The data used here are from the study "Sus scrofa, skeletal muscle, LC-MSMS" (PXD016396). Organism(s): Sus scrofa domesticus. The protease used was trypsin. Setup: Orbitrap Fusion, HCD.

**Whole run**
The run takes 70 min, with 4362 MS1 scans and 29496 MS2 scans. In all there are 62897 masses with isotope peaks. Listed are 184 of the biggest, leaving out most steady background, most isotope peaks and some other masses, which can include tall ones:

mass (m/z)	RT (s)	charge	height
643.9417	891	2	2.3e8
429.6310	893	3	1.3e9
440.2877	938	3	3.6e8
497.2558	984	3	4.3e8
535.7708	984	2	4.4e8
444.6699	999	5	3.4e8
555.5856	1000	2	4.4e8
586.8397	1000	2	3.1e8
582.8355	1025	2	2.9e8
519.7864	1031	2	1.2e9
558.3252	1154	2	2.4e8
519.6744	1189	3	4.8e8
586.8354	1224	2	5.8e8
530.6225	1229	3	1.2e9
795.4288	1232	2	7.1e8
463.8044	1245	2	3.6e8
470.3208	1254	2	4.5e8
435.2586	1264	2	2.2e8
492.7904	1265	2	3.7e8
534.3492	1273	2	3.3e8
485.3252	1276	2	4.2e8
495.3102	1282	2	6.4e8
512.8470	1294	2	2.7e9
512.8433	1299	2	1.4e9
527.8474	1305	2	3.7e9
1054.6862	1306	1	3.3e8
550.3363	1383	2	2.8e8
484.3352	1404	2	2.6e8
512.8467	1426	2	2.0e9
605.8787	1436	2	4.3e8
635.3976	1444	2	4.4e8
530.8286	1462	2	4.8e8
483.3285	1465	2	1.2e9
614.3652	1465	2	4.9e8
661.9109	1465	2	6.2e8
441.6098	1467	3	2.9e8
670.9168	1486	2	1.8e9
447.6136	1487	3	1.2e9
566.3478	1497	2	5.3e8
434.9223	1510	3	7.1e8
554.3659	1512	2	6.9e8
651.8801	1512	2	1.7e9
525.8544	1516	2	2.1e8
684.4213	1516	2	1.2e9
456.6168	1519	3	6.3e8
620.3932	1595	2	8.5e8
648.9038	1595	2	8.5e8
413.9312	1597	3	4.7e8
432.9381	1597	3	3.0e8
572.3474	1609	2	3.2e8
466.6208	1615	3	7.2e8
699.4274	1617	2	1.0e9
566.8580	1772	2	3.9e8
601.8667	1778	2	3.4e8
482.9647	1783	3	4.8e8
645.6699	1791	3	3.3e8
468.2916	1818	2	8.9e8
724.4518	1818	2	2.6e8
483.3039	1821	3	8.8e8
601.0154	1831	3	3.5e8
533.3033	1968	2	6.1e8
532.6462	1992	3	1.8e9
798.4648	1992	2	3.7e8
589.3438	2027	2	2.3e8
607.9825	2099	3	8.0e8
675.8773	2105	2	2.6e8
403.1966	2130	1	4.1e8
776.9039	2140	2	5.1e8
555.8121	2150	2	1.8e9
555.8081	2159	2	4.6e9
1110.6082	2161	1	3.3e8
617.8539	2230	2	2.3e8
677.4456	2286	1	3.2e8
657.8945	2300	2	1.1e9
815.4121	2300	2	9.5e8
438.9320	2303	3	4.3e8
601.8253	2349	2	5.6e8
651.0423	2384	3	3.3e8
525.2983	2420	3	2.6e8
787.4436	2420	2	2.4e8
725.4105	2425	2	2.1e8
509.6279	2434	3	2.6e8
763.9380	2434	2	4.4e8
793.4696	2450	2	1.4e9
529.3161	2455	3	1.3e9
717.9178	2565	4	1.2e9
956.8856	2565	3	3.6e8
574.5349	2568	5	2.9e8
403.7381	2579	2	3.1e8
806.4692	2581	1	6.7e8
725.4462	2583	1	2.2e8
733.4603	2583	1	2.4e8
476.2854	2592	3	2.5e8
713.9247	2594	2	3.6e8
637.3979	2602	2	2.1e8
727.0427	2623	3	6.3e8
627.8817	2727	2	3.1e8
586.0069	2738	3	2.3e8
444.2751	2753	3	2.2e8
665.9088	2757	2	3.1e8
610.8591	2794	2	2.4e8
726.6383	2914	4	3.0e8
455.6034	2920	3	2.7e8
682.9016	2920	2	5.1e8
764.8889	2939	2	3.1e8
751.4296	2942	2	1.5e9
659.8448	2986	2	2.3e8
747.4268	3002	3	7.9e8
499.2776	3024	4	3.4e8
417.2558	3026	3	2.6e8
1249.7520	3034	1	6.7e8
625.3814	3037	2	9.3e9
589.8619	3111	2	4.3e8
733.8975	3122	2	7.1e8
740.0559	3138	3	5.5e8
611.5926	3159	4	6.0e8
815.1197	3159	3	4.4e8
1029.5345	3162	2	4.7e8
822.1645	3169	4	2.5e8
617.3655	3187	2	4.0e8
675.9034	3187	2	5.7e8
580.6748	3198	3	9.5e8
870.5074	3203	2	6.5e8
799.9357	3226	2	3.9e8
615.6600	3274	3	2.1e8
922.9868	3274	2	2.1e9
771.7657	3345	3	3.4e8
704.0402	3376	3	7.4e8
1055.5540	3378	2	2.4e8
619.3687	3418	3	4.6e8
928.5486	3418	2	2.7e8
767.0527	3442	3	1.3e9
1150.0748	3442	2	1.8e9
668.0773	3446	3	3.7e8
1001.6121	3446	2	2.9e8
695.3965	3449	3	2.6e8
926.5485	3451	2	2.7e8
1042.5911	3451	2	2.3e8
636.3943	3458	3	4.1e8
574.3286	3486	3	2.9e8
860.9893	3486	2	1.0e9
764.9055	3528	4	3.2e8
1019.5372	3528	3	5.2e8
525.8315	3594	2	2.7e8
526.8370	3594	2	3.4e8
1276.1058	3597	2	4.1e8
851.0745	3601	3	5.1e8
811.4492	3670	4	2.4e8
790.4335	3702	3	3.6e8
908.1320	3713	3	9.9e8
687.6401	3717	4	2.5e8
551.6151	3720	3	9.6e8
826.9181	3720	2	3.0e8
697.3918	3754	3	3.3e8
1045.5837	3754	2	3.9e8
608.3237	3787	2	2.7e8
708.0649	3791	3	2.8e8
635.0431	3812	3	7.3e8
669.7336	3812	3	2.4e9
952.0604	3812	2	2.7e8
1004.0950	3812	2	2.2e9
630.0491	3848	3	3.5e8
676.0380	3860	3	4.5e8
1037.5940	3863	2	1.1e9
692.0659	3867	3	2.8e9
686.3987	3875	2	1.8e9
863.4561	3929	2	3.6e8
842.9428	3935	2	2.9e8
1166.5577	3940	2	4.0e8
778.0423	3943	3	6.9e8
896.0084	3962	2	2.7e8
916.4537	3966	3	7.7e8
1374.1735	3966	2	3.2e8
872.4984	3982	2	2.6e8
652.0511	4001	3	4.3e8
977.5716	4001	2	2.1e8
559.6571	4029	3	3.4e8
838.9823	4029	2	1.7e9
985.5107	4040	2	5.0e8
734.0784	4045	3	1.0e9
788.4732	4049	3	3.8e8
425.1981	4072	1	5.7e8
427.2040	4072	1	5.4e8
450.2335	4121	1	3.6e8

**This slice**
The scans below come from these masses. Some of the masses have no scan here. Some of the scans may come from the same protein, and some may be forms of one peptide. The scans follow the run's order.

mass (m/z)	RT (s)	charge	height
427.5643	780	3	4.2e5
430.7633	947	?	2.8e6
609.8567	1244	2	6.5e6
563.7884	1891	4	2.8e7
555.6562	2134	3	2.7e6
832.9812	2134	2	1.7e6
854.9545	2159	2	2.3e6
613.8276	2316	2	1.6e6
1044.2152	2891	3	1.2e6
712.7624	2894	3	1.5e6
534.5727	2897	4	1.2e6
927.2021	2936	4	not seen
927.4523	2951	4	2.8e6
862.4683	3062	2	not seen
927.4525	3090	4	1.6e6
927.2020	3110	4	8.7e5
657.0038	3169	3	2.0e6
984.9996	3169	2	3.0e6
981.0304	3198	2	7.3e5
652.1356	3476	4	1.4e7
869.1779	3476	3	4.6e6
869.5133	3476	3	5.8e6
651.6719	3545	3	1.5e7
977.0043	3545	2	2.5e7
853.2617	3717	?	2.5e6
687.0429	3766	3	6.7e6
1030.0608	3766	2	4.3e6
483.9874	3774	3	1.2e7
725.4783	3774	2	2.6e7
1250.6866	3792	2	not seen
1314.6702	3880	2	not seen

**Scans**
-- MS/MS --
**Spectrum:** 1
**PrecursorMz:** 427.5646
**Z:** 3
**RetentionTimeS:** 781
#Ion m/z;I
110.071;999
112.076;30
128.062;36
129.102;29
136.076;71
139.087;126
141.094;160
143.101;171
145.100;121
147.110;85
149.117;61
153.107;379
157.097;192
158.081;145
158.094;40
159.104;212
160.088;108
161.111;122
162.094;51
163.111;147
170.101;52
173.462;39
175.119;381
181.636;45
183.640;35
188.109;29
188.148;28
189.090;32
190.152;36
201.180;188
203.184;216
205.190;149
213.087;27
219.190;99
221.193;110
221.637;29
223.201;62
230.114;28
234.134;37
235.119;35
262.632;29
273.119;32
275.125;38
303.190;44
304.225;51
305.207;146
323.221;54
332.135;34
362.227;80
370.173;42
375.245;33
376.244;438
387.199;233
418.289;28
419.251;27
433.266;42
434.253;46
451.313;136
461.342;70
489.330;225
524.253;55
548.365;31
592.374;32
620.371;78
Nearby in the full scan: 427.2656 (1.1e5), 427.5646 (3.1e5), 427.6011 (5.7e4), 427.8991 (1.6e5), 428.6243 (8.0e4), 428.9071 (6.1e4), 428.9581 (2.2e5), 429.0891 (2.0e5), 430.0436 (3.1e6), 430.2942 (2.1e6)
Shortlist:
1. (itraq8)-ALMHHPDR: firm, 98%
Protein: DnaJ homolog subfamily C member 7 (A0A8D1S3L0)
Ions assigned: 175.12 -> y1, 387.20 -> y3, 524.25 -> y4, 262.63 -> y4^2, 376.24 -> b1, 489.33 -> b2, 620.37 -> b3, 158.09 -> y1-17, 273.12 -> y2-17, 370.17 -> y3-17, 461.34 -> a2, 592.37 -> a3, 110.07 -> H immonium

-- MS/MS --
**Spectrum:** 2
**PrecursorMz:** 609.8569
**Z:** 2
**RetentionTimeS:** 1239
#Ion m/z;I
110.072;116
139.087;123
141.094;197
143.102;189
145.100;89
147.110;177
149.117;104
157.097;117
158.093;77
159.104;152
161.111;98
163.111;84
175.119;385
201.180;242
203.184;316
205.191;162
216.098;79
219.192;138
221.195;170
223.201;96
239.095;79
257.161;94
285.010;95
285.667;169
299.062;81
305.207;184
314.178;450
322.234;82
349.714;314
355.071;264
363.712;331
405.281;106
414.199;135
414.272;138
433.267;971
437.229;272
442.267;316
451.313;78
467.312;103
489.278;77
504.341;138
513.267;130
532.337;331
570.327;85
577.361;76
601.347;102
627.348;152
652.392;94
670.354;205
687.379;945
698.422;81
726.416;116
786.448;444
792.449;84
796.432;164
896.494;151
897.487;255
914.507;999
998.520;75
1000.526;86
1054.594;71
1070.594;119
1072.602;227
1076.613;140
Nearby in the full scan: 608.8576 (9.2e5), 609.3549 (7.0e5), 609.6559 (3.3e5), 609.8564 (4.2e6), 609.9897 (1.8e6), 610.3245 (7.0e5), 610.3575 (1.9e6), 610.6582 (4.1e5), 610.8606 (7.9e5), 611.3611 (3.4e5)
Shortlist:
1. (itraq8)-QVPTSQVR: good, 95%
Protein: Myotilin (MYOT, A0A8D1LJR6)
Ions assigned: 175.12 -> y1, 489.28 -> y4, 687.38 -> y6, 786.45 -> y7, 433.27 -> b1, 532.34 -> b2, 158.09 -> y1-17, 257.16 -> y2-17, 670.35 -> y6-17, 405.28 -> a1, 504.34 -> a2, 601.35 -> precursor-17^2, 414.20 -> internal-PTSQ, 513.27 -> internal-PTSQV

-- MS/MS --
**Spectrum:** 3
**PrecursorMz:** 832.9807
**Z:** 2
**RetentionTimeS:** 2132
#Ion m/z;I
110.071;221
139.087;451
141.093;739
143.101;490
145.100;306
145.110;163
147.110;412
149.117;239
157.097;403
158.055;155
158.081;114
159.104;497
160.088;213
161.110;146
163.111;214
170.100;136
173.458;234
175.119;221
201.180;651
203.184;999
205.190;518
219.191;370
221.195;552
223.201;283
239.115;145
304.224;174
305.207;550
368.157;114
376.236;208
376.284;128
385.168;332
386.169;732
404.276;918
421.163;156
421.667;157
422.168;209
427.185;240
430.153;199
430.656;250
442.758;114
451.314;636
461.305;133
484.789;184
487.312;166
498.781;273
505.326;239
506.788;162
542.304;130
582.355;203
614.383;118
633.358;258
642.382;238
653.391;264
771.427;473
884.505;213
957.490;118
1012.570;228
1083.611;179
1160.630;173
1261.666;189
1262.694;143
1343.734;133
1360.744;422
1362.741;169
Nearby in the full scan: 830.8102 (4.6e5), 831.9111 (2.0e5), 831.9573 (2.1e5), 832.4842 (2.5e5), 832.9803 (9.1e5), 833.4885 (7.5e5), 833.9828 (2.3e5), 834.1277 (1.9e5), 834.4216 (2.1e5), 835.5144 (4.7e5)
Shortlist:
1. (itraq8)-VTHELQAMK(itraq8): firm, 99%
Protein: 26S proteasome regulatory subunit 6A (PSMC3, A0A8D1K0X0)
Ions assigned: 451.31 -> y1, 582.36 -> y2, 653.39 -> y3, 1160.63 -> y7, 1261.67 -> y8, 404.28 -> b1, 505.33 -> b2, 642.38 -> b3, 771.43 -> b4, 884.51 -> b5, 442.76 -> b5^2, 1012.57 -> b6, 506.79 -> b6^2, 1083.61 -> b7, 542.30 -> b7^2, 487.31 -> b2-18, 376.28 -> a1, 614.38 -> a3, 368.16 -> internal-THE, 110.07 -> H immonium

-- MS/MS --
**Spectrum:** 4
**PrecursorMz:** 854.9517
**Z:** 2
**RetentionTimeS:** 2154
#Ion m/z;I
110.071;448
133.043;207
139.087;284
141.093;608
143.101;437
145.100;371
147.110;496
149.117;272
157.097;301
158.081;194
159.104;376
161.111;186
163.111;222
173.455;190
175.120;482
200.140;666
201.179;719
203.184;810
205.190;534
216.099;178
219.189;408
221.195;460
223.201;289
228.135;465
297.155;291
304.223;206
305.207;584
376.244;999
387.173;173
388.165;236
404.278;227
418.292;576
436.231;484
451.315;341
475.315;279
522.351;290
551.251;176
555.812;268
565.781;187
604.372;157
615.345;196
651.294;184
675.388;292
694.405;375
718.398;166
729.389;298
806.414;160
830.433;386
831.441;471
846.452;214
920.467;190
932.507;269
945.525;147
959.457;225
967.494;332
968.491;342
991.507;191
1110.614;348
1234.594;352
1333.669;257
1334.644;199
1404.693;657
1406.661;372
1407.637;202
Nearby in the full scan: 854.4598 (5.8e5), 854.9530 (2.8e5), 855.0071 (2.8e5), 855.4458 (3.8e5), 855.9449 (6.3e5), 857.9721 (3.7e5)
Shortlist:
1. (itraq8)-AVNEAGVITC(cam)NTR: firm, 99%
Protein: Myotilin (MYOT, A0A8D1LJR6)
Ions assigned: 175.12 -> y1, 651.29 -> y5, 920.47 -> y8, 991.51 -> y9, 1234.59 -> y11, 1333.67 -> y12, 376.24 -> b1, 475.32 -> b2, 718.40 -> b4, 846.45 -> b6, 945.53 -> b7, 133.04 -> C(cam) immonium

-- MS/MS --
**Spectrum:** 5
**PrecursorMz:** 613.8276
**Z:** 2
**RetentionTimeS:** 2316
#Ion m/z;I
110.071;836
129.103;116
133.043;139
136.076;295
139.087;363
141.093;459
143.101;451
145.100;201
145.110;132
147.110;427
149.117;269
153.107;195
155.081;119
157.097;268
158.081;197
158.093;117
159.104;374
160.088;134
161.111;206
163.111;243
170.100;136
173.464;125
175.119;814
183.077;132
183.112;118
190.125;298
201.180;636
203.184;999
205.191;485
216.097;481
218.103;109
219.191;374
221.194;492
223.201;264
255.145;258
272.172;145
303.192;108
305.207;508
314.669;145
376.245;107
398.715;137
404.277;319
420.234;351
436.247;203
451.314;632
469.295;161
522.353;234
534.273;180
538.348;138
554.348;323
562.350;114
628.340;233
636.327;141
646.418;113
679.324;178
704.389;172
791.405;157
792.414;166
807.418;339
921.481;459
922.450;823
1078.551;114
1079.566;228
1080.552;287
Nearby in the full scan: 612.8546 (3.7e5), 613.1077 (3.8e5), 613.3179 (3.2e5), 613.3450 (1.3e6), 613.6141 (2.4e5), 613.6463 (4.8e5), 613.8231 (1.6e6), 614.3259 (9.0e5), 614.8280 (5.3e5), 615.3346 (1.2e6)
Shortlist:
1. (itraq8)-DVC(cam)LYPR: good, 90%
Protein: Asparagine--tRNA ligase, cytoplasmic (NARS1, A0A4X1U3D2)
Ions assigned: 175.12 -> y1, 272.17 -> y2, 807.42 -> y6, 420.23 -> b1, 792.41 -> b4, 158.09 -> y1-17, 255.15 -> y2-17, 133.04 -> C(cam) immonium, 136.08 -> Y immonium

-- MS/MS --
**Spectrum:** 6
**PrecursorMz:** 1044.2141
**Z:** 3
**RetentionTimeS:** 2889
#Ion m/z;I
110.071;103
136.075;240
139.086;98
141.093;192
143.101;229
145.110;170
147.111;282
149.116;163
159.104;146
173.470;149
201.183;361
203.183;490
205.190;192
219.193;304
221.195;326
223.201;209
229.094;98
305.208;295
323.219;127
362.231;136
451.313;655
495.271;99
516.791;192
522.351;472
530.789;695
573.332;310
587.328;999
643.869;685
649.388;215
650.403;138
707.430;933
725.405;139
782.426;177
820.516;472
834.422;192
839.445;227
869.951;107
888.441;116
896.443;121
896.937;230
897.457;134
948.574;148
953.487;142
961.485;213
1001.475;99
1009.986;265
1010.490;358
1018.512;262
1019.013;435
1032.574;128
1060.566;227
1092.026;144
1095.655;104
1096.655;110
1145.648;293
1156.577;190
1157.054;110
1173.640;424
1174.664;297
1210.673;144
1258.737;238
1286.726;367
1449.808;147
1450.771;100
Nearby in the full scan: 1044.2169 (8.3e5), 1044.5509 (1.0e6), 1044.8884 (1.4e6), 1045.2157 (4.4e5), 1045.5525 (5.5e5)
Shortlist:
1. (itraq8)-TSRPENAIIYNNNEDFQIGQAK(itraq8): firm, 99%
Protein: Transketolase (TKT, A0A8D2BKD7)
Ions assigned: 451.31 -> y1, 522.35 -> y2, 650.40 -> y3, 707.43 -> y4, 820.52 -> y5, 948.57 -> y6, 1095.66 -> y7, 1210.67 -> y8, 649.39 -> b3, 495.27 -> b6^2, 1060.57 -> b7, 530.79 -> b7^2, 1173.64 -> b8, 587.33 -> b8^2, 1286.73 -> b9, 643.87 -> b9^2, 1449.81 -> b10, 725.41 -> b10^2, 782.43 -> b11^2, 839.45 -> b12^2, 1018.51 -> b15^2, 1092.03 -> b16^2, 1009.99 -> b15-17^2, 1032.57 -> a7, 1145.65 -> a8, 1258.74 -> a9, 229.09 -> internal-NN, 136.08 -> Y immonium, 1010.49 -> b15-17^2 isotope, 1019.01 -> b15^2 isotope, 1096.66 -> y7 isotope

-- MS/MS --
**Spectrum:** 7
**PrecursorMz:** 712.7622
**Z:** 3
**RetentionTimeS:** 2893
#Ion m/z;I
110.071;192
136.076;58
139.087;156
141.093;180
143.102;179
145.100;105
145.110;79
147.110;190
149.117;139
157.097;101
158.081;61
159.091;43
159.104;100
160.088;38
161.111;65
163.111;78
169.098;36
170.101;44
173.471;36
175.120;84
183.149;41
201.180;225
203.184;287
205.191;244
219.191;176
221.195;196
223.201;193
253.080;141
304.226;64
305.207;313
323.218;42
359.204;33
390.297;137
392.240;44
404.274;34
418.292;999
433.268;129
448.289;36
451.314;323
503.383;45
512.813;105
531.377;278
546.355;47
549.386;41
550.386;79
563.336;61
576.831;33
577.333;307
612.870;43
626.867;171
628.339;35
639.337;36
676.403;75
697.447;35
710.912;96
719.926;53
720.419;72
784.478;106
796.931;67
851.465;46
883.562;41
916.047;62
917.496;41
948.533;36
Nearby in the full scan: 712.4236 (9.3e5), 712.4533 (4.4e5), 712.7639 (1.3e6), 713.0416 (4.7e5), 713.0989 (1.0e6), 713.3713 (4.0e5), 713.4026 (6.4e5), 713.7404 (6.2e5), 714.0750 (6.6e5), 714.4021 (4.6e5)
Shortlist:
1. (itraq8)-SK(itraq8)AEEVVSFVK(itraq8) at M+1: firm, 99%
Protein: FUN14 domain-containing protein 2 (FUNDC2, Q864V5)
Ions assigned: 451.31 -> y1, 550.39 -> y2, 697.45 -> y3, 784.48 -> y4, 883.56 -> y5, 392.24 -> b1, 448.29 -> b3^2, 512.81 -> b4^2, 577.33 -> b5^2, 626.87 -> b6^2, 676.40 -> b7^2, 719.93 -> b8^2, 433.27 -> y5-18^2, 710.91 -> b8-18^2

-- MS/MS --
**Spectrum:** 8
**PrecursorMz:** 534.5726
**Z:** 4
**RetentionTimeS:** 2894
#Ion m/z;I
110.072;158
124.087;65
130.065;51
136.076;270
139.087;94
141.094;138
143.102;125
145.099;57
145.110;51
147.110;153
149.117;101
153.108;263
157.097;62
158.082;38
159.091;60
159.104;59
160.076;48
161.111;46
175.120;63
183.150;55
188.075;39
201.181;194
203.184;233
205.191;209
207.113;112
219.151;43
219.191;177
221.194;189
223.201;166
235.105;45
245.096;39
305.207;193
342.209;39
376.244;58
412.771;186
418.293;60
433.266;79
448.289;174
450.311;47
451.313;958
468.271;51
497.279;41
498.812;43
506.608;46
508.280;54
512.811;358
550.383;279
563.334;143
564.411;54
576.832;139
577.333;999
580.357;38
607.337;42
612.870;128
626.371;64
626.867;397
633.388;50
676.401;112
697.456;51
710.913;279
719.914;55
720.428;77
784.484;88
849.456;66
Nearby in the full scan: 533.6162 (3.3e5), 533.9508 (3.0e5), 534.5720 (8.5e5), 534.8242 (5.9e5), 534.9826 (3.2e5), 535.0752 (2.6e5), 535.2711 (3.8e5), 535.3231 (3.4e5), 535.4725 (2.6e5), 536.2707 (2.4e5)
Shortlist:
1. (itraq8)-SK(itraq8)AEEVVSFVK(itraq8): firm, 99%
Protein: FUN14 domain-containing protein 2 (FUNDC2, Q864V5)
Ions assigned: 451.31 -> y1, 550.38 -> y2, 697.46 -> y3, 784.48 -> y4, 412.77 -> b2^2, 448.29 -> b3^2, 512.81 -> b4^2, 577.33 -> b5^2, 626.87 -> b6^2, 676.40 -> b7^2, 719.91 -> b8^2, 433.27 -> y5-18^2, 710.91 -> b8-18^2, 207.11 -> internal-SF-28, 235.11 -> internal-SF

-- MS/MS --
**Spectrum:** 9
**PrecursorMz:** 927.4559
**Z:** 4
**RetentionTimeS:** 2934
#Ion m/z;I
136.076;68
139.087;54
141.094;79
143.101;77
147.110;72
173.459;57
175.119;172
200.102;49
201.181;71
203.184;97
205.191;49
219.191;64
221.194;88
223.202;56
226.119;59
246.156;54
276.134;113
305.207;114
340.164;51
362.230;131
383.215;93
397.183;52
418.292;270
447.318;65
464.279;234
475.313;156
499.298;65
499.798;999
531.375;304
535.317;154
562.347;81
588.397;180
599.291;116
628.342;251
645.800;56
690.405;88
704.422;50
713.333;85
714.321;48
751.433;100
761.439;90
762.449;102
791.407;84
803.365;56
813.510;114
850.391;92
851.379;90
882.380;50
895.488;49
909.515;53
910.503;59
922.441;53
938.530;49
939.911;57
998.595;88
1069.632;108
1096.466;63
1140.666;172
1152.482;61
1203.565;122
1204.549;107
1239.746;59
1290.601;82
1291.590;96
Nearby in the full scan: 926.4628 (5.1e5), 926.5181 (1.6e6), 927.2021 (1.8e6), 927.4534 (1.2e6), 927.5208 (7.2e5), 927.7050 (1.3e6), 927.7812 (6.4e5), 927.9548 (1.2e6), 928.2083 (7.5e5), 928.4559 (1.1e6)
Shortlist:
1. (itraq8)-LLGPQNAAAVFQAQNDSAAQ(deam)DSPQQHNSEHAR at M+1: tentative, 45%
2. (itraq8)-LLGPQNAAAVFQAQNDSAAQDSPQQHNSEHAR at M+2: speculative, 35%
3. (itraq8)-LLGPQNAAAVFQAQN(deam)DSAAQDSPQQHNSEHAR at M+1: speculative, 5%
A deamidated peptide is hard to tell from a heavier isotope of the unmodified one.
Protein: Myotilin (MYOT, A0A8D1LJR6)
Ions assigned for the leading candidate: 175.12 -> y1, 246.16 -> y2, 383.22 -> y3, 599.29 -> y5, 713.33 -> y6, 850.39 -> y7, 1203.57 -> y10, 1290.60 -> y11, 645.80 -> y11^2, 803.37 -> y14^2, 882.38 -> y16^2, 939.91 -> y17^2, 1096.47 -> y20^2, 418.29 -> b1, 531.38 -> b2, 588.40 -> b3, 813.51 -> b5, 998.60 -> b7, 1069.63 -> b8, 1140.67 -> b9, 1239.75 -> b10, 340.16 -> internal-PQN, 397.18 -> internal-GPQN

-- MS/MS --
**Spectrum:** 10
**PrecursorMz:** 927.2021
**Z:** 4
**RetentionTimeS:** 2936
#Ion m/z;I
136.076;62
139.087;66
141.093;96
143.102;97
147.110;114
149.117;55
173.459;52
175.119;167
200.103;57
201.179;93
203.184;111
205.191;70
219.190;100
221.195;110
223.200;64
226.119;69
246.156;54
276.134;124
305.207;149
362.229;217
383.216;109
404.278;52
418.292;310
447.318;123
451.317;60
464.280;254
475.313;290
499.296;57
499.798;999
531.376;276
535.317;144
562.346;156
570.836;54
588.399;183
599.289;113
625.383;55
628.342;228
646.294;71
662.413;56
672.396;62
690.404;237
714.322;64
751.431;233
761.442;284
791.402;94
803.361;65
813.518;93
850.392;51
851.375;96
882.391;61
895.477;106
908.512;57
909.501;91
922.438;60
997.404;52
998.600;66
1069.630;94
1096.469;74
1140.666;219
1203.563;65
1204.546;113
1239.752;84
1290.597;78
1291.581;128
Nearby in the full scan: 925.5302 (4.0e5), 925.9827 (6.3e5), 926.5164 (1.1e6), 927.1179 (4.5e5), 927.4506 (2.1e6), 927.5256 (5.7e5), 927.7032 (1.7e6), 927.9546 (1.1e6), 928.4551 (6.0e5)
Shortlist:
1. (itraq8)-LLGPQNAAAVFQAQNDSAAQDSPQQHN(deam)SEHAR: good, 95%
Protein: Myotilin (MYOT, A0A8D1LJR6)
Ions assigned: 175.12 -> y1, 246.16 -> y2, 383.22 -> y3, 599.29 -> y5, 714.32 -> y6, 851.38 -> y7, 1204.55 -> y10, 1291.58 -> y11, 646.29 -> y11^2, 803.36 -> y14^2, 882.39 -> y16^2, 1096.47 -> y20^2, 418.29 -> b1, 531.38 -> b2, 588.40 -> b3, 813.52 -> b5, 998.60 -> b7, 1069.63 -> b8, 1140.67 -> b9, 1239.75 -> b10

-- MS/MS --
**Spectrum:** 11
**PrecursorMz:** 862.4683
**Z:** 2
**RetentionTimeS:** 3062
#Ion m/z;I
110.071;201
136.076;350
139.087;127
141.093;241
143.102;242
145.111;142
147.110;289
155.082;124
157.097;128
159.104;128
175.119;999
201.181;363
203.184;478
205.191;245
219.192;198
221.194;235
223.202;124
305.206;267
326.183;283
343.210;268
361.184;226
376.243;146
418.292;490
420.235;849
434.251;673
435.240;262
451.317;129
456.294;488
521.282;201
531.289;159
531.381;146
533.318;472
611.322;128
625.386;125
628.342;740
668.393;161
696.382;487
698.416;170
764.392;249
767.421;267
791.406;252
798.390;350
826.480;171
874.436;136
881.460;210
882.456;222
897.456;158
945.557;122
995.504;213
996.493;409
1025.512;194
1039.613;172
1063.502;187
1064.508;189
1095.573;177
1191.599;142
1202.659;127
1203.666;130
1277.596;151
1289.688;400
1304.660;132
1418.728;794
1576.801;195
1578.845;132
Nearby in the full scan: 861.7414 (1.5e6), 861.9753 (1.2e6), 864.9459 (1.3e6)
Shortlist:
1. (itraq8)-ESYNVQLELPAR at M+1: firm, 99%
Protein: Nidogen-2 (NID2, A0A8D1KR58)
Ions assigned: 175.12 -> y1, 343.21 -> y3, 456.29 -> y4, 698.42 -> y6, 826.48 -> y7, 1202.66 -> y10, 1289.69 -> y11, 434.25 -> b1, 521.28 -> b2, 798.39 -> b4, 897.46 -> b5, 1025.51 -> b6, 326.18 -> y3-17, 136.08 -> Y immonium, 1203.67 -> y10 isotope

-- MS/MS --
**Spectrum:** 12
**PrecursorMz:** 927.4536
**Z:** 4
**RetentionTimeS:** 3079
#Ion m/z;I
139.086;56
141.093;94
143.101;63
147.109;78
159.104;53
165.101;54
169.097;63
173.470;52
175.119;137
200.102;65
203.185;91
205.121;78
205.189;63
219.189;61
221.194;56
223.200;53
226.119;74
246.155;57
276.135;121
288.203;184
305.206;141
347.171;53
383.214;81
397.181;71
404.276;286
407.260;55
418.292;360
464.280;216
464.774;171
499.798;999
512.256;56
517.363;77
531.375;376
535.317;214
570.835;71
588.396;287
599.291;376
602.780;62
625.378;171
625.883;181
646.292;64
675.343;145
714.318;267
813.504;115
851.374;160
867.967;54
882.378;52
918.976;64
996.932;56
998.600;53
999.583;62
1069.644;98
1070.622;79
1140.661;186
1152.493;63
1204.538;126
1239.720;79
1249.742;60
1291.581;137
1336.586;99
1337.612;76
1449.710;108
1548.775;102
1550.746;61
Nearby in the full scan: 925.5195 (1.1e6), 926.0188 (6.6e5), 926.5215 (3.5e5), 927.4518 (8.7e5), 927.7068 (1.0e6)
Shortlist:
1. (itraq8)-LLGPQNAAAVFQAQNDSAAQDSPQQHN(deam)SEHAR at M+1: good, 90%
Protein: Myotilin (MYOT, A0A8D1LJR6)
Ions assigned: 175.12 -> y1, 246.16 -> y2, 383.21 -> y3, 512.26 -> y4, 599.29 -> y5, 714.32 -> y6, 851.37 -> y7, 1204.54 -> y10, 602.78 -> y10^2, 1291.58 -> y11, 646.29 -> y11^2, 882.38 -> y16^2, 996.93 -> y18^2, 418.29 -> b1, 531.38 -> b2, 588.40 -> b3, 813.50 -> b5, 998.60 -> b7, 1069.64 -> b8, 1140.66 -> b9, 1239.72 -> b10, 347.17 -> internal-FQA, 397.18 -> internal-GPQN

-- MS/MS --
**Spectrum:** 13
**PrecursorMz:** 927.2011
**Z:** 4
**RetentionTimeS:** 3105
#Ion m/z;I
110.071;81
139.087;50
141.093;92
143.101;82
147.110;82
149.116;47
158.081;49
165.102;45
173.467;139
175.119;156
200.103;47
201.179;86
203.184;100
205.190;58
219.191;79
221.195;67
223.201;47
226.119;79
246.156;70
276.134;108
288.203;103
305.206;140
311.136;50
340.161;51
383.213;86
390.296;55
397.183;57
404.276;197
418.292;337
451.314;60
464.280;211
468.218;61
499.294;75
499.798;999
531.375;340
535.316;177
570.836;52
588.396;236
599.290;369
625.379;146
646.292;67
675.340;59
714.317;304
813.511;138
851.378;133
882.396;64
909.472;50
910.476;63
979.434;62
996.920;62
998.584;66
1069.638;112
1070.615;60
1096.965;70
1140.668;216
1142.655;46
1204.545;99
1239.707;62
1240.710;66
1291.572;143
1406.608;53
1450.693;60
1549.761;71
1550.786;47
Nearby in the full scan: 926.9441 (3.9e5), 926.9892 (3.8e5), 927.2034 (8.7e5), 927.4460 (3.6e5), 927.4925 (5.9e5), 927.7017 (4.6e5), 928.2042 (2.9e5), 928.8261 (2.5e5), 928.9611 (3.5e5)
Same precursor as scan 10, but 3 min later. The peaks in common include that scan's y3, y5, y6, y7, y10, y11, y11^2 and y16^2.
Shortlist:
1. (itraq8)-LLGPQNAAAVFQAQNDSAAQDSPQQHN(deam)SEHAR: firm, 99%
Protein: Myotilin (MYOT, A0A8D1LJR6)
Ions assigned: 175.12 -> y1, 246.16 -> y2, 383.21 -> y3, 599.29 -> y5, 714.32 -> y6, 851.38 -> y7, 979.43 -> y8, 1204.55 -> y10, 1291.57 -> y11, 646.29 -> y11^2, 1406.61 -> y12, 882.40 -> y16^2, 996.92 -> y18^2, 418.29 -> b1, 531.38 -> b2, 588.40 -> b3, 813.51 -> b5, 998.58 -> b7, 1069.64 -> b8, 1140.67 -> b9, 390.30 -> a1, 200.10 -> internal-QA, 226.12 -> internal-PQ, 276.13 -> internal-FQ, 340.16 -> internal-PQN, 397.18 -> internal-GPQN, 110.07 -> H immonium

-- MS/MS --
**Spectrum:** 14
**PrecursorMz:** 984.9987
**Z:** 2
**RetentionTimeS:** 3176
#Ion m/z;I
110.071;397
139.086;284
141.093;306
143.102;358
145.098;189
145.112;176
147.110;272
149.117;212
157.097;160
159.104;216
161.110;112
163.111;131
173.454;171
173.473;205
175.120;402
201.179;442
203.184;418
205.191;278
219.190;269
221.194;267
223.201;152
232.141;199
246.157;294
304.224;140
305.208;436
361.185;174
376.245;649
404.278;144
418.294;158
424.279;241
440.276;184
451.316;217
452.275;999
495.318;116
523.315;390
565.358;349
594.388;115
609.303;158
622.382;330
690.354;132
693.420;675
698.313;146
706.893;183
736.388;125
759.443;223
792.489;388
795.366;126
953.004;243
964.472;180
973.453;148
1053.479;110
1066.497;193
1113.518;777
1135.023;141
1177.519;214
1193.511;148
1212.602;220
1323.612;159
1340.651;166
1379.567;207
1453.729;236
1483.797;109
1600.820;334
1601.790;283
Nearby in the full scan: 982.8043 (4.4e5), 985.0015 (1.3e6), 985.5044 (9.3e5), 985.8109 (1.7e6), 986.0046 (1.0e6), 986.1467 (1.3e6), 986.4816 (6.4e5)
Shortlist:
1. (itraq8)-FIQVPENM(ox)SIEEGR: firm, 99%
Protein: Myotilin (MYOT, A0A8D1LJR6)
Ions assigned: 175.12 -> y1, 232.14 -> y2, 361.19 -> y3, 690.35 -> y6, 1177.52 -> y10, 452.28 -> b1, 565.36 -> b2, 693.42 -> b3, 792.49 -> b4, 1113.52 -> y10-64, 1340.65 -> y12-64, 1453.73 -> y13-64, 424.28 -> a1, 953.00 -> precursor-64^2

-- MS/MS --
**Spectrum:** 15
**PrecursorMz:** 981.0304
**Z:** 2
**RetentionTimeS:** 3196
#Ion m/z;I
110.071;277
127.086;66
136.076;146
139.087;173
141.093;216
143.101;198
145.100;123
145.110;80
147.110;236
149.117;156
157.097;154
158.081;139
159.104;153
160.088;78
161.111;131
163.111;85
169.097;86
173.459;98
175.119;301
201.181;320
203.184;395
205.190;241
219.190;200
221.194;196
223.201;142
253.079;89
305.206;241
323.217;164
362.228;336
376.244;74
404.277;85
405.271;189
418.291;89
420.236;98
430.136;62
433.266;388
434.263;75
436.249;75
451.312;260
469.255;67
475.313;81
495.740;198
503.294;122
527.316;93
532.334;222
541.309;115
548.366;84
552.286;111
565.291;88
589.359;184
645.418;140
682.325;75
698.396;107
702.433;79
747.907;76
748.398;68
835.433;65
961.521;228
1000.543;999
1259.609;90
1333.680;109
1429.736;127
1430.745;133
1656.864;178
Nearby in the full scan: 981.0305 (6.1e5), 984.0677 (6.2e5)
Shortlist:
1. (itraq8)-GAVGLSGDPSALESQIR: firm, 99%
Protein: Nesprin-1 (A0A8D1Z9M9)
Ions assigned: 175.12 -> y1, 503.29 -> y4, 1000.54 -> y9, 1259.61 -> y12, 1429.74 -> y14, 362.23 -> b1, 433.27 -> b2, 532.33 -> b3, 589.36 -> b4, 702.43 -> b5, 961.52 -> b8, 1656.86 -> b15-17, 405.27 -> a2, 1430.75 -> y14 isotope

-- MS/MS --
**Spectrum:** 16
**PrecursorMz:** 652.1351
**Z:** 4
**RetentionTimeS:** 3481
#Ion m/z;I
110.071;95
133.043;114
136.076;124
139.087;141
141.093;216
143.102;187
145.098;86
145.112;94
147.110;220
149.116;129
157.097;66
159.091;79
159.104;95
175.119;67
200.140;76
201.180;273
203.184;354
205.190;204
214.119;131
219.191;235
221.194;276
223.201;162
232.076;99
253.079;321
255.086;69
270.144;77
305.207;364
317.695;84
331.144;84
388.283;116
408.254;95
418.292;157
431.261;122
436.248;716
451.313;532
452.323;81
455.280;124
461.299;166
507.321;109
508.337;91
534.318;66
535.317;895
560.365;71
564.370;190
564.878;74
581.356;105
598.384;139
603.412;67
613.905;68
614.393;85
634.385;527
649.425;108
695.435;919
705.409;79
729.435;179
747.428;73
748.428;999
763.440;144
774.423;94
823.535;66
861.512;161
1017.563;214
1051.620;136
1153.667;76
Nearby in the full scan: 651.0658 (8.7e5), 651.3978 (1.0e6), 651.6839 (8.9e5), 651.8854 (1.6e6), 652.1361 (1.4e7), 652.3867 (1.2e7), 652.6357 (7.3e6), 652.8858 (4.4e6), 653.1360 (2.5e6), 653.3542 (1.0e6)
Shortlist:
1. (itraq8)-MVVNISSIC(cam)AVK(itraq8)PFK(itraq8): firm, 99%
Protein: Sepiapterin reductase (SPR, A0A480ZCU6)
Ions assigned: 451.31 -> y1, 598.38 -> y2, 695.44 -> y3, 564.37 -> y4^2, 613.91 -> y5^2, 649.43 -> y6^2, 729.44 -> y7^2, 436.25 -> b1, 535.32 -> b2, 634.39 -> b3, 748.43 -> b4, 861.51 -> b5, 581.36 -> y2-17, 1017.56 -> b7-18, 408.25 -> a1, 507.32 -> a2, 214.12 -> internal-VN, 232.08 -> internal-C(cam)A, 603.41 -> internal-AVK(itraq8), 763.44 -> internal-C(cam)AVK(itraq8), 133.04 -> C(cam) immonium

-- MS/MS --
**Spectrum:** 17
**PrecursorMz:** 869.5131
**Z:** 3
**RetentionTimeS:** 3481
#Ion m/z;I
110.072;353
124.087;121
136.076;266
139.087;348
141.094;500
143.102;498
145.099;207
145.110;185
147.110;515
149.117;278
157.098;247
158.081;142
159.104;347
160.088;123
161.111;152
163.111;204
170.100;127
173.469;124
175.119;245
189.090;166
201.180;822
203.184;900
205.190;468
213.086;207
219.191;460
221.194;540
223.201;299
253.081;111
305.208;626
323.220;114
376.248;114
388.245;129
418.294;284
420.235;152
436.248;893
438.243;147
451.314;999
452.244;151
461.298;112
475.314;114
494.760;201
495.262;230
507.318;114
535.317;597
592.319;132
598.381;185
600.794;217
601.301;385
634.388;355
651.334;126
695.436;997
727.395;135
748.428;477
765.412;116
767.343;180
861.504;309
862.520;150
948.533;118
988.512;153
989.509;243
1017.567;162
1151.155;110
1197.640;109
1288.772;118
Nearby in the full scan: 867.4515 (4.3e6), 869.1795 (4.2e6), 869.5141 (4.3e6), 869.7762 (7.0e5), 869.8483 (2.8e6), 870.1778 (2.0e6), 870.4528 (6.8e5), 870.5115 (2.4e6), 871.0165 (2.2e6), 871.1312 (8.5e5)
Shortlist:
1. (itraq8)-MVVNISSIC(cam)AVK(itraq8)PFK(itraq8) at M+1: firm, 99%
Protein: Sepiapterin reductase (SPR, A0A480ZCU6)
Ions assigned: 451.31 -> y1, 598.38 -> y2, 695.44 -> y3, 436.25 -> b1, 535.32 -> b2, 634.39 -> b3, 748.43 -> b4, 861.50 -> b5, 948.53 -> b6, 1017.57 -> b7-18, 507.32 -> a2, 305.21 -> cleaved tag

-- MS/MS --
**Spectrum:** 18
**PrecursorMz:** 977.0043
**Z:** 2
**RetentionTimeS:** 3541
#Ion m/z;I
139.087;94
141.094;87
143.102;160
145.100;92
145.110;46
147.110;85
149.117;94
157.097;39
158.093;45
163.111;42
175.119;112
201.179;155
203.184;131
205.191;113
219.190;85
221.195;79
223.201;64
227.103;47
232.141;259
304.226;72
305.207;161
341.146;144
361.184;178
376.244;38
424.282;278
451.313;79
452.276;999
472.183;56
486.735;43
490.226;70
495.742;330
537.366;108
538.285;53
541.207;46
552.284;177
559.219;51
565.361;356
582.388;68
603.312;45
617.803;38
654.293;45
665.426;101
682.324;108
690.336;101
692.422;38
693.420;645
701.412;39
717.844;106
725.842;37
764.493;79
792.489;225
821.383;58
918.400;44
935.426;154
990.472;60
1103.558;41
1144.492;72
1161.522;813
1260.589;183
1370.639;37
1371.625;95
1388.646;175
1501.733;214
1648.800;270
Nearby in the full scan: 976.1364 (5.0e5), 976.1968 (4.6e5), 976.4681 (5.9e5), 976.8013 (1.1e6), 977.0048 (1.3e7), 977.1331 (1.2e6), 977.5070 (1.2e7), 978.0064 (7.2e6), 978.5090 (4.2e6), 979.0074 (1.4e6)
Against scan 14, this peptide measures about 15.99 Da lighter. The peaks in common include that scan's b2, b3, b4, y1, y2 and y3. Moved by the same mass: scan 14's y10 to 1161.52.
Shortlist:
1. (itraq8)-FIQVPENMSIEEGR: firm, 99%
Protein: Myotilin (MYOT, A0A8D1LJR6)
Ions assigned: 175.12 -> y1, 232.14 -> y2, 361.18 -> y3, 490.23 -> y4, 603.31 -> y5, 690.34 -> y6, 821.38 -> y7, 935.43 -> y8, 1161.52 -> y10, 1260.59 -> y11, 1388.65 -> y12, 1501.73 -> y13, 565.36 -> b2, 693.42 -> b3, 792.49 -> b4, 158.09 -> y1-17, 918.40 -> y8-17, 1144.49 -> y10-17, 1370.64 -> y12-18, 1371.63 -> y12-17, 424.28 -> a1, 537.37 -> a2, 665.43 -> a3, 764.49 -> a4, 227.10 -> internal-PE, 341.15 -> internal-PEN, 472.18 -> internal-PENM, 559.22 -> internal-PENMS

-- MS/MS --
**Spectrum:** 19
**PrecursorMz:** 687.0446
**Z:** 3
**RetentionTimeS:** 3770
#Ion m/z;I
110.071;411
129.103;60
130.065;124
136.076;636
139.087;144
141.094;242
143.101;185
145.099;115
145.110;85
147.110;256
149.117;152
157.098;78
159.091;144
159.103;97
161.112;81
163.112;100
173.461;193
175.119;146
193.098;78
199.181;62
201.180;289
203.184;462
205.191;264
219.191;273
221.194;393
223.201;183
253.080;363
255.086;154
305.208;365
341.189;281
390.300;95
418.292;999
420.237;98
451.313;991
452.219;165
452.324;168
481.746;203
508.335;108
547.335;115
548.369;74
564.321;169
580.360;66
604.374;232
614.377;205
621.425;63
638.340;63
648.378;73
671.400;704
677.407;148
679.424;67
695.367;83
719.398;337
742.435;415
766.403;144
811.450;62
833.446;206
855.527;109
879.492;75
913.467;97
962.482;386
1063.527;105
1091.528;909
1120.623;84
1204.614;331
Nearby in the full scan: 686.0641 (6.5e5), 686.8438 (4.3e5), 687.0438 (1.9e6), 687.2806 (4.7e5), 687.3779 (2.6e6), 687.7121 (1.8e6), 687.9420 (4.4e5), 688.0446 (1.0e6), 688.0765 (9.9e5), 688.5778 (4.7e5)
Shortlist:
1. (itraq8)-IWDNEELLAGYK(itraq8): firm, 99%
Protein: Asparagine--tRNA ligase, cytoplasmic (NARS1, A0A4X1U3D2)
Ions assigned: 451.31 -> y1, 614.38 -> y2, 671.40 -> y3, 742.44 -> y4, 855.53 -> y5, 418.29 -> b1, 604.37 -> b2, 719.40 -> b3, 833.45 -> b4, 962.48 -> b5, 1091.53 -> b6, 1204.61 -> b7, 390.30 -> a1, 1063.53 -> a6, 136.08 -> Y immonium, 159.09 -> W immonium

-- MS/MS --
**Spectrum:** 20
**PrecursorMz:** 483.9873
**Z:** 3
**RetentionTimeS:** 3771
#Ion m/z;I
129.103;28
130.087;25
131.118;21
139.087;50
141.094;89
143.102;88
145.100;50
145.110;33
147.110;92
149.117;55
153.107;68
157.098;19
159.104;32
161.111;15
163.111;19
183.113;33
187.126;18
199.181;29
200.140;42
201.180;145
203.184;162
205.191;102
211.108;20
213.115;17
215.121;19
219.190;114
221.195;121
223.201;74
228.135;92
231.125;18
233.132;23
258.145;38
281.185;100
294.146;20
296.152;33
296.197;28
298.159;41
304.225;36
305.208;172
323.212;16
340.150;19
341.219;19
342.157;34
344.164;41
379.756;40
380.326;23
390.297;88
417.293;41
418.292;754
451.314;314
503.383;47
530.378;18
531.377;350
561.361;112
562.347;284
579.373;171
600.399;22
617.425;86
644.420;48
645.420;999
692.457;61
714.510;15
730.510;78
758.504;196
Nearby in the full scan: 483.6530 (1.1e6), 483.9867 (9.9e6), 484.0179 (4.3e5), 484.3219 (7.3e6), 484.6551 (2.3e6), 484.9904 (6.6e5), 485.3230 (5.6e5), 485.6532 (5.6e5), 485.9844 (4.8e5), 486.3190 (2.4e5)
Shortlist:
1. (itraq8)-LLNLLQK(itraq8): firm, 99%
Protein: Sepiapterin reductase (SPR, A0A480ZCU6)
Ions assigned: 451.31 -> y1, 579.37 -> y2, 692.46 -> y3, 418.29 -> b1, 531.38 -> b2, 645.42 -> b3, 758.50 -> b4, 561.36 -> y2-18, 562.35 -> y2-17, 390.30 -> a1, 503.38 -> a2, 617.43 -> a3, 730.51 -> a4, 200.14 -> internal-LN-28, 228.14 -> internal-LN, 305.21 -> cleaved tag

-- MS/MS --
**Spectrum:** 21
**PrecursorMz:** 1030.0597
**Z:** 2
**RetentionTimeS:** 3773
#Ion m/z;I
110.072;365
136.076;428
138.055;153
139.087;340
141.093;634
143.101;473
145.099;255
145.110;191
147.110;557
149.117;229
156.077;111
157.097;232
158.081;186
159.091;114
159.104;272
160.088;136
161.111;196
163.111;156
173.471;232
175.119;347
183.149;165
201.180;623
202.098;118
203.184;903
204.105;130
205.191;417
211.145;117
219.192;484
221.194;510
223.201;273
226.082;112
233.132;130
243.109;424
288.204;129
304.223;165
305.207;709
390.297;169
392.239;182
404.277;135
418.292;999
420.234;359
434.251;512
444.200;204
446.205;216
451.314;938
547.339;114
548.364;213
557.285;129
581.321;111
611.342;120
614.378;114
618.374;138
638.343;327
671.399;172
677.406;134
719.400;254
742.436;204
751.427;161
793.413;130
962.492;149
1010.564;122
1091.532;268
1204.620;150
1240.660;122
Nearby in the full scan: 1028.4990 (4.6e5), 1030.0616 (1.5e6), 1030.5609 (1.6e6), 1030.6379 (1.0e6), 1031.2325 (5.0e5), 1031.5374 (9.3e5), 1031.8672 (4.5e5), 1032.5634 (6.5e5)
The same neutral mass as scan 19, in a different charge state and at about the same time. The peaks in common include scan 19's b3, b5, b6, b7, y1, y2, y3 and y4.
Shortlist:
1. (itraq8)-IWDNEELLAGYK(itraq8): firm, 99%
Protein: Asparagine--tRNA ligase, cytoplasmic (NARS1, A0A4X1U3D2)
Ions assigned: 451.31 -> y1, 614.38 -> y2, 671.40 -> y3, 742.44 -> y4, 418.29 -> b1, 719.40 -> b3, 962.49 -> b5, 1091.53 -> b6, 1204.62 -> b7, 390.30 -> a1, 136.08 -> Y immonium, 159.09 -> W immonium

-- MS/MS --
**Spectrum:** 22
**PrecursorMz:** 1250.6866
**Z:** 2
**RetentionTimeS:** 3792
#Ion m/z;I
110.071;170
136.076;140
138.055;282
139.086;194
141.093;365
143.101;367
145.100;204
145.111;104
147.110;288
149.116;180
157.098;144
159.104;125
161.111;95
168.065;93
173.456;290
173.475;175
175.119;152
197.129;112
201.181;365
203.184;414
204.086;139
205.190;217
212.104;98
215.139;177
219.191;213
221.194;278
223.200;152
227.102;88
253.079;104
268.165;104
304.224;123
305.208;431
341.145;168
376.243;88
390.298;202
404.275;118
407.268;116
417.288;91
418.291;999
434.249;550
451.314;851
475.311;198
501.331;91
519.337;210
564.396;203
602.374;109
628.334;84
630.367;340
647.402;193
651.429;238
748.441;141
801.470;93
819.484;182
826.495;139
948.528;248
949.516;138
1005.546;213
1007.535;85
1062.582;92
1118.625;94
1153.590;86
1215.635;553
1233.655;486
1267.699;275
Shortlist:
1. (itraq8)-ITQTAEGLDPENYLSIK(itraq8): firm, 99%
Protein: Nidogen-2 (NID2, A0A8D1KR58)
Ions assigned: 451.31 -> y1, 564.40 -> y2, 651.43 -> y3, 1267.70 -> y8, 418.29 -> b1, 519.34 -> b2, 647.40 -> b3, 748.44 -> b4, 819.48 -> b5, 948.53 -> b6, 1005.55 -> b7, 1118.63 -> b8, 1233.66 -> b9, 501.33 -> b2-18, 630.37 -> b3-17, 801.47 -> b5-18, 1215.64 -> b9-18, 390.30 -> a1, 227.10 -> internal-PE, 341.15 -> internal-PEN, 136.08 -> Y immonium, 305.21 -> cleaved tag

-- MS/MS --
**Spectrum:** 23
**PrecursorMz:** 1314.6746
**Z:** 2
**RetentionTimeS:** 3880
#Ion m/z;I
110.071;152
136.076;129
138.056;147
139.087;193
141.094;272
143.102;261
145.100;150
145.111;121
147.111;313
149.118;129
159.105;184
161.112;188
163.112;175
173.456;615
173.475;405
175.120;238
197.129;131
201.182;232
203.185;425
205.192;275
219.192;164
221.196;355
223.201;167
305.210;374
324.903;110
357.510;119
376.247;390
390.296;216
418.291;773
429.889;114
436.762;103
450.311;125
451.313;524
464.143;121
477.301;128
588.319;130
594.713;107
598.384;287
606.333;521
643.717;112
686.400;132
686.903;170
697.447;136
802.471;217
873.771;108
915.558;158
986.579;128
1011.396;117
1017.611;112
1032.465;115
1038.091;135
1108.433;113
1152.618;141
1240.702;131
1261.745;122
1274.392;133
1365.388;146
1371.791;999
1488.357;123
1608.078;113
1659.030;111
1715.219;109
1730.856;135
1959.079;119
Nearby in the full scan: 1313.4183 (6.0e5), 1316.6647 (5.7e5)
Shortlist: unknown

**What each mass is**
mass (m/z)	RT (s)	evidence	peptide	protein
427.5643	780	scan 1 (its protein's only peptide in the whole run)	(itraq8)-ALMHHPDR	DnaJ homolog subfamily C member 7 (A0A8D1S3L0) (rests on one peptide)
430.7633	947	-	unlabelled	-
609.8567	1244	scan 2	(itraq8)-QVPTSQVR	MYOT
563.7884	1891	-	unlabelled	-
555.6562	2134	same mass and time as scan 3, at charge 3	(itraq8)-VTHELQAMK(itraq8)	PSMC3
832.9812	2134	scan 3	(itraq8)-VTHELQAMK(itraq8)	PSMC3
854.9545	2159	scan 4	(itraq8)-AVNEAGVITC(cam)NTR	MYOT
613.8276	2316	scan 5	(itraq8)-DVC(cam)LYPR	NARS1
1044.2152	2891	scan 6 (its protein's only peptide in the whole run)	(itraq8)-TSRPENAIIYNNNEDFQIGQAK(itraq8)	TKT (rests on one peptide)
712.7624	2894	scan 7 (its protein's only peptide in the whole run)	(itraq8)-SK(itraq8)AEEVVSFVK(itraq8) at M+1	FUNDC2 (rests on one peptide)
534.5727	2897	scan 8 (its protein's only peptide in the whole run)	(itraq8)-SK(itraq8)AEEVVSFVK(itraq8)	FUNDC2 (rests on one peptide)
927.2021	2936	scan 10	(itraq8)-LLGPQNAAAVFQAQNDSAAQDSPQQHN(deam)SEHAR	MYOT
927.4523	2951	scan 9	(itraq8)-LLGPQNAAAVFQAQNDSAAQ(deam)DSPQQHNSEHAR at M+1 (uncertain)	MYOT
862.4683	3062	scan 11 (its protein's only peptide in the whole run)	(itraq8)-ESYNVQLELPAR at M+1	NID2 (rests on one peptide)
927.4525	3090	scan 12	(itraq8)-LLGPQNAAAVFQAQNDSAAQDSPQQHN(deam)SEHAR at M+1	MYOT
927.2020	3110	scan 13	(itraq8)-LLGPQNAAAVFQAQNDSAAQDSPQQHN(deam)SEHAR	MYOT
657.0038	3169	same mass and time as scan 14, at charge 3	(itraq8)-FIQVPENM(ox)SIEEGR	MYOT
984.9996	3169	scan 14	(itraq8)-FIQVPENM(ox)SIEEGR	MYOT
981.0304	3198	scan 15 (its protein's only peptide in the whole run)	(itraq8)-GAVGLSGDPSALESQIR	Nesprin-1 (A0A8D1Z9M9) (rests on one peptide)
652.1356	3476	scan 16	(itraq8)-MVVNISSIC(cam)AVK(itraq8)PFK(itraq8)	SPR
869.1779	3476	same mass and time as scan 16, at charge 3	(itraq8)-MVVNISSIC(cam)AVK(itraq8)PFK(itraq8)	SPR
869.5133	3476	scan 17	(itraq8)-MVVNISSIC(cam)AVK(itraq8)PFK(itraq8) at M+1	SPR
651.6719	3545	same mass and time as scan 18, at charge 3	(itraq8)-FIQVPENMSIEEGR	MYOT
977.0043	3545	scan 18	(itraq8)-FIQVPENMSIEEGR	MYOT
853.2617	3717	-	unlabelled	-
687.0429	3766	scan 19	(itraq8)-IWDNEELLAGYK(itraq8)	NARS1
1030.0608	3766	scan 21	(itraq8)-IWDNEELLAGYK(itraq8)	NARS1
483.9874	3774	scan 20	(itraq8)-LLNLLQK(itraq8)	SPR
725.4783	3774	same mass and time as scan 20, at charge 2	(itraq8)-LLNLLQK(itraq8)	SPR
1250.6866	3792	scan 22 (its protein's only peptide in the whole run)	(itraq8)-ITQTAEGLDPENYLSIK(itraq8)	NID2 (rests on one peptide)
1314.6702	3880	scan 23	unlabelled	-

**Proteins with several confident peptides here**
- Scans 2, 4, 9, 10, 12, 13, 14 and 18: 4 peptides of Myotilin (MYOT, A0A8D1LJR6). These scans cover residues 326-357, 359-366, 390-403 and 563-575 of its 636 residues.
- Scans 5, 19 and 21: 2 peptides of Asparagine--tRNA ligase, cytoplasmic (NARS1, A0A4X1U3D2). These scans cover residues 490-501 and 546-552 of its 559 residues.
- Scans 11 and 22: 2 peptides of Nidogen-2 (NID2, A0A8D1KR58). These scans cover residues 212-223 and 646-662 of its 1391 residues.
- Scans 16, 17 and 20: 2 peptides of Sepiapterin reductase (SPR, A0A480ZCU6). These scans cover residues 157-171 and 247-253 of its 266 residues.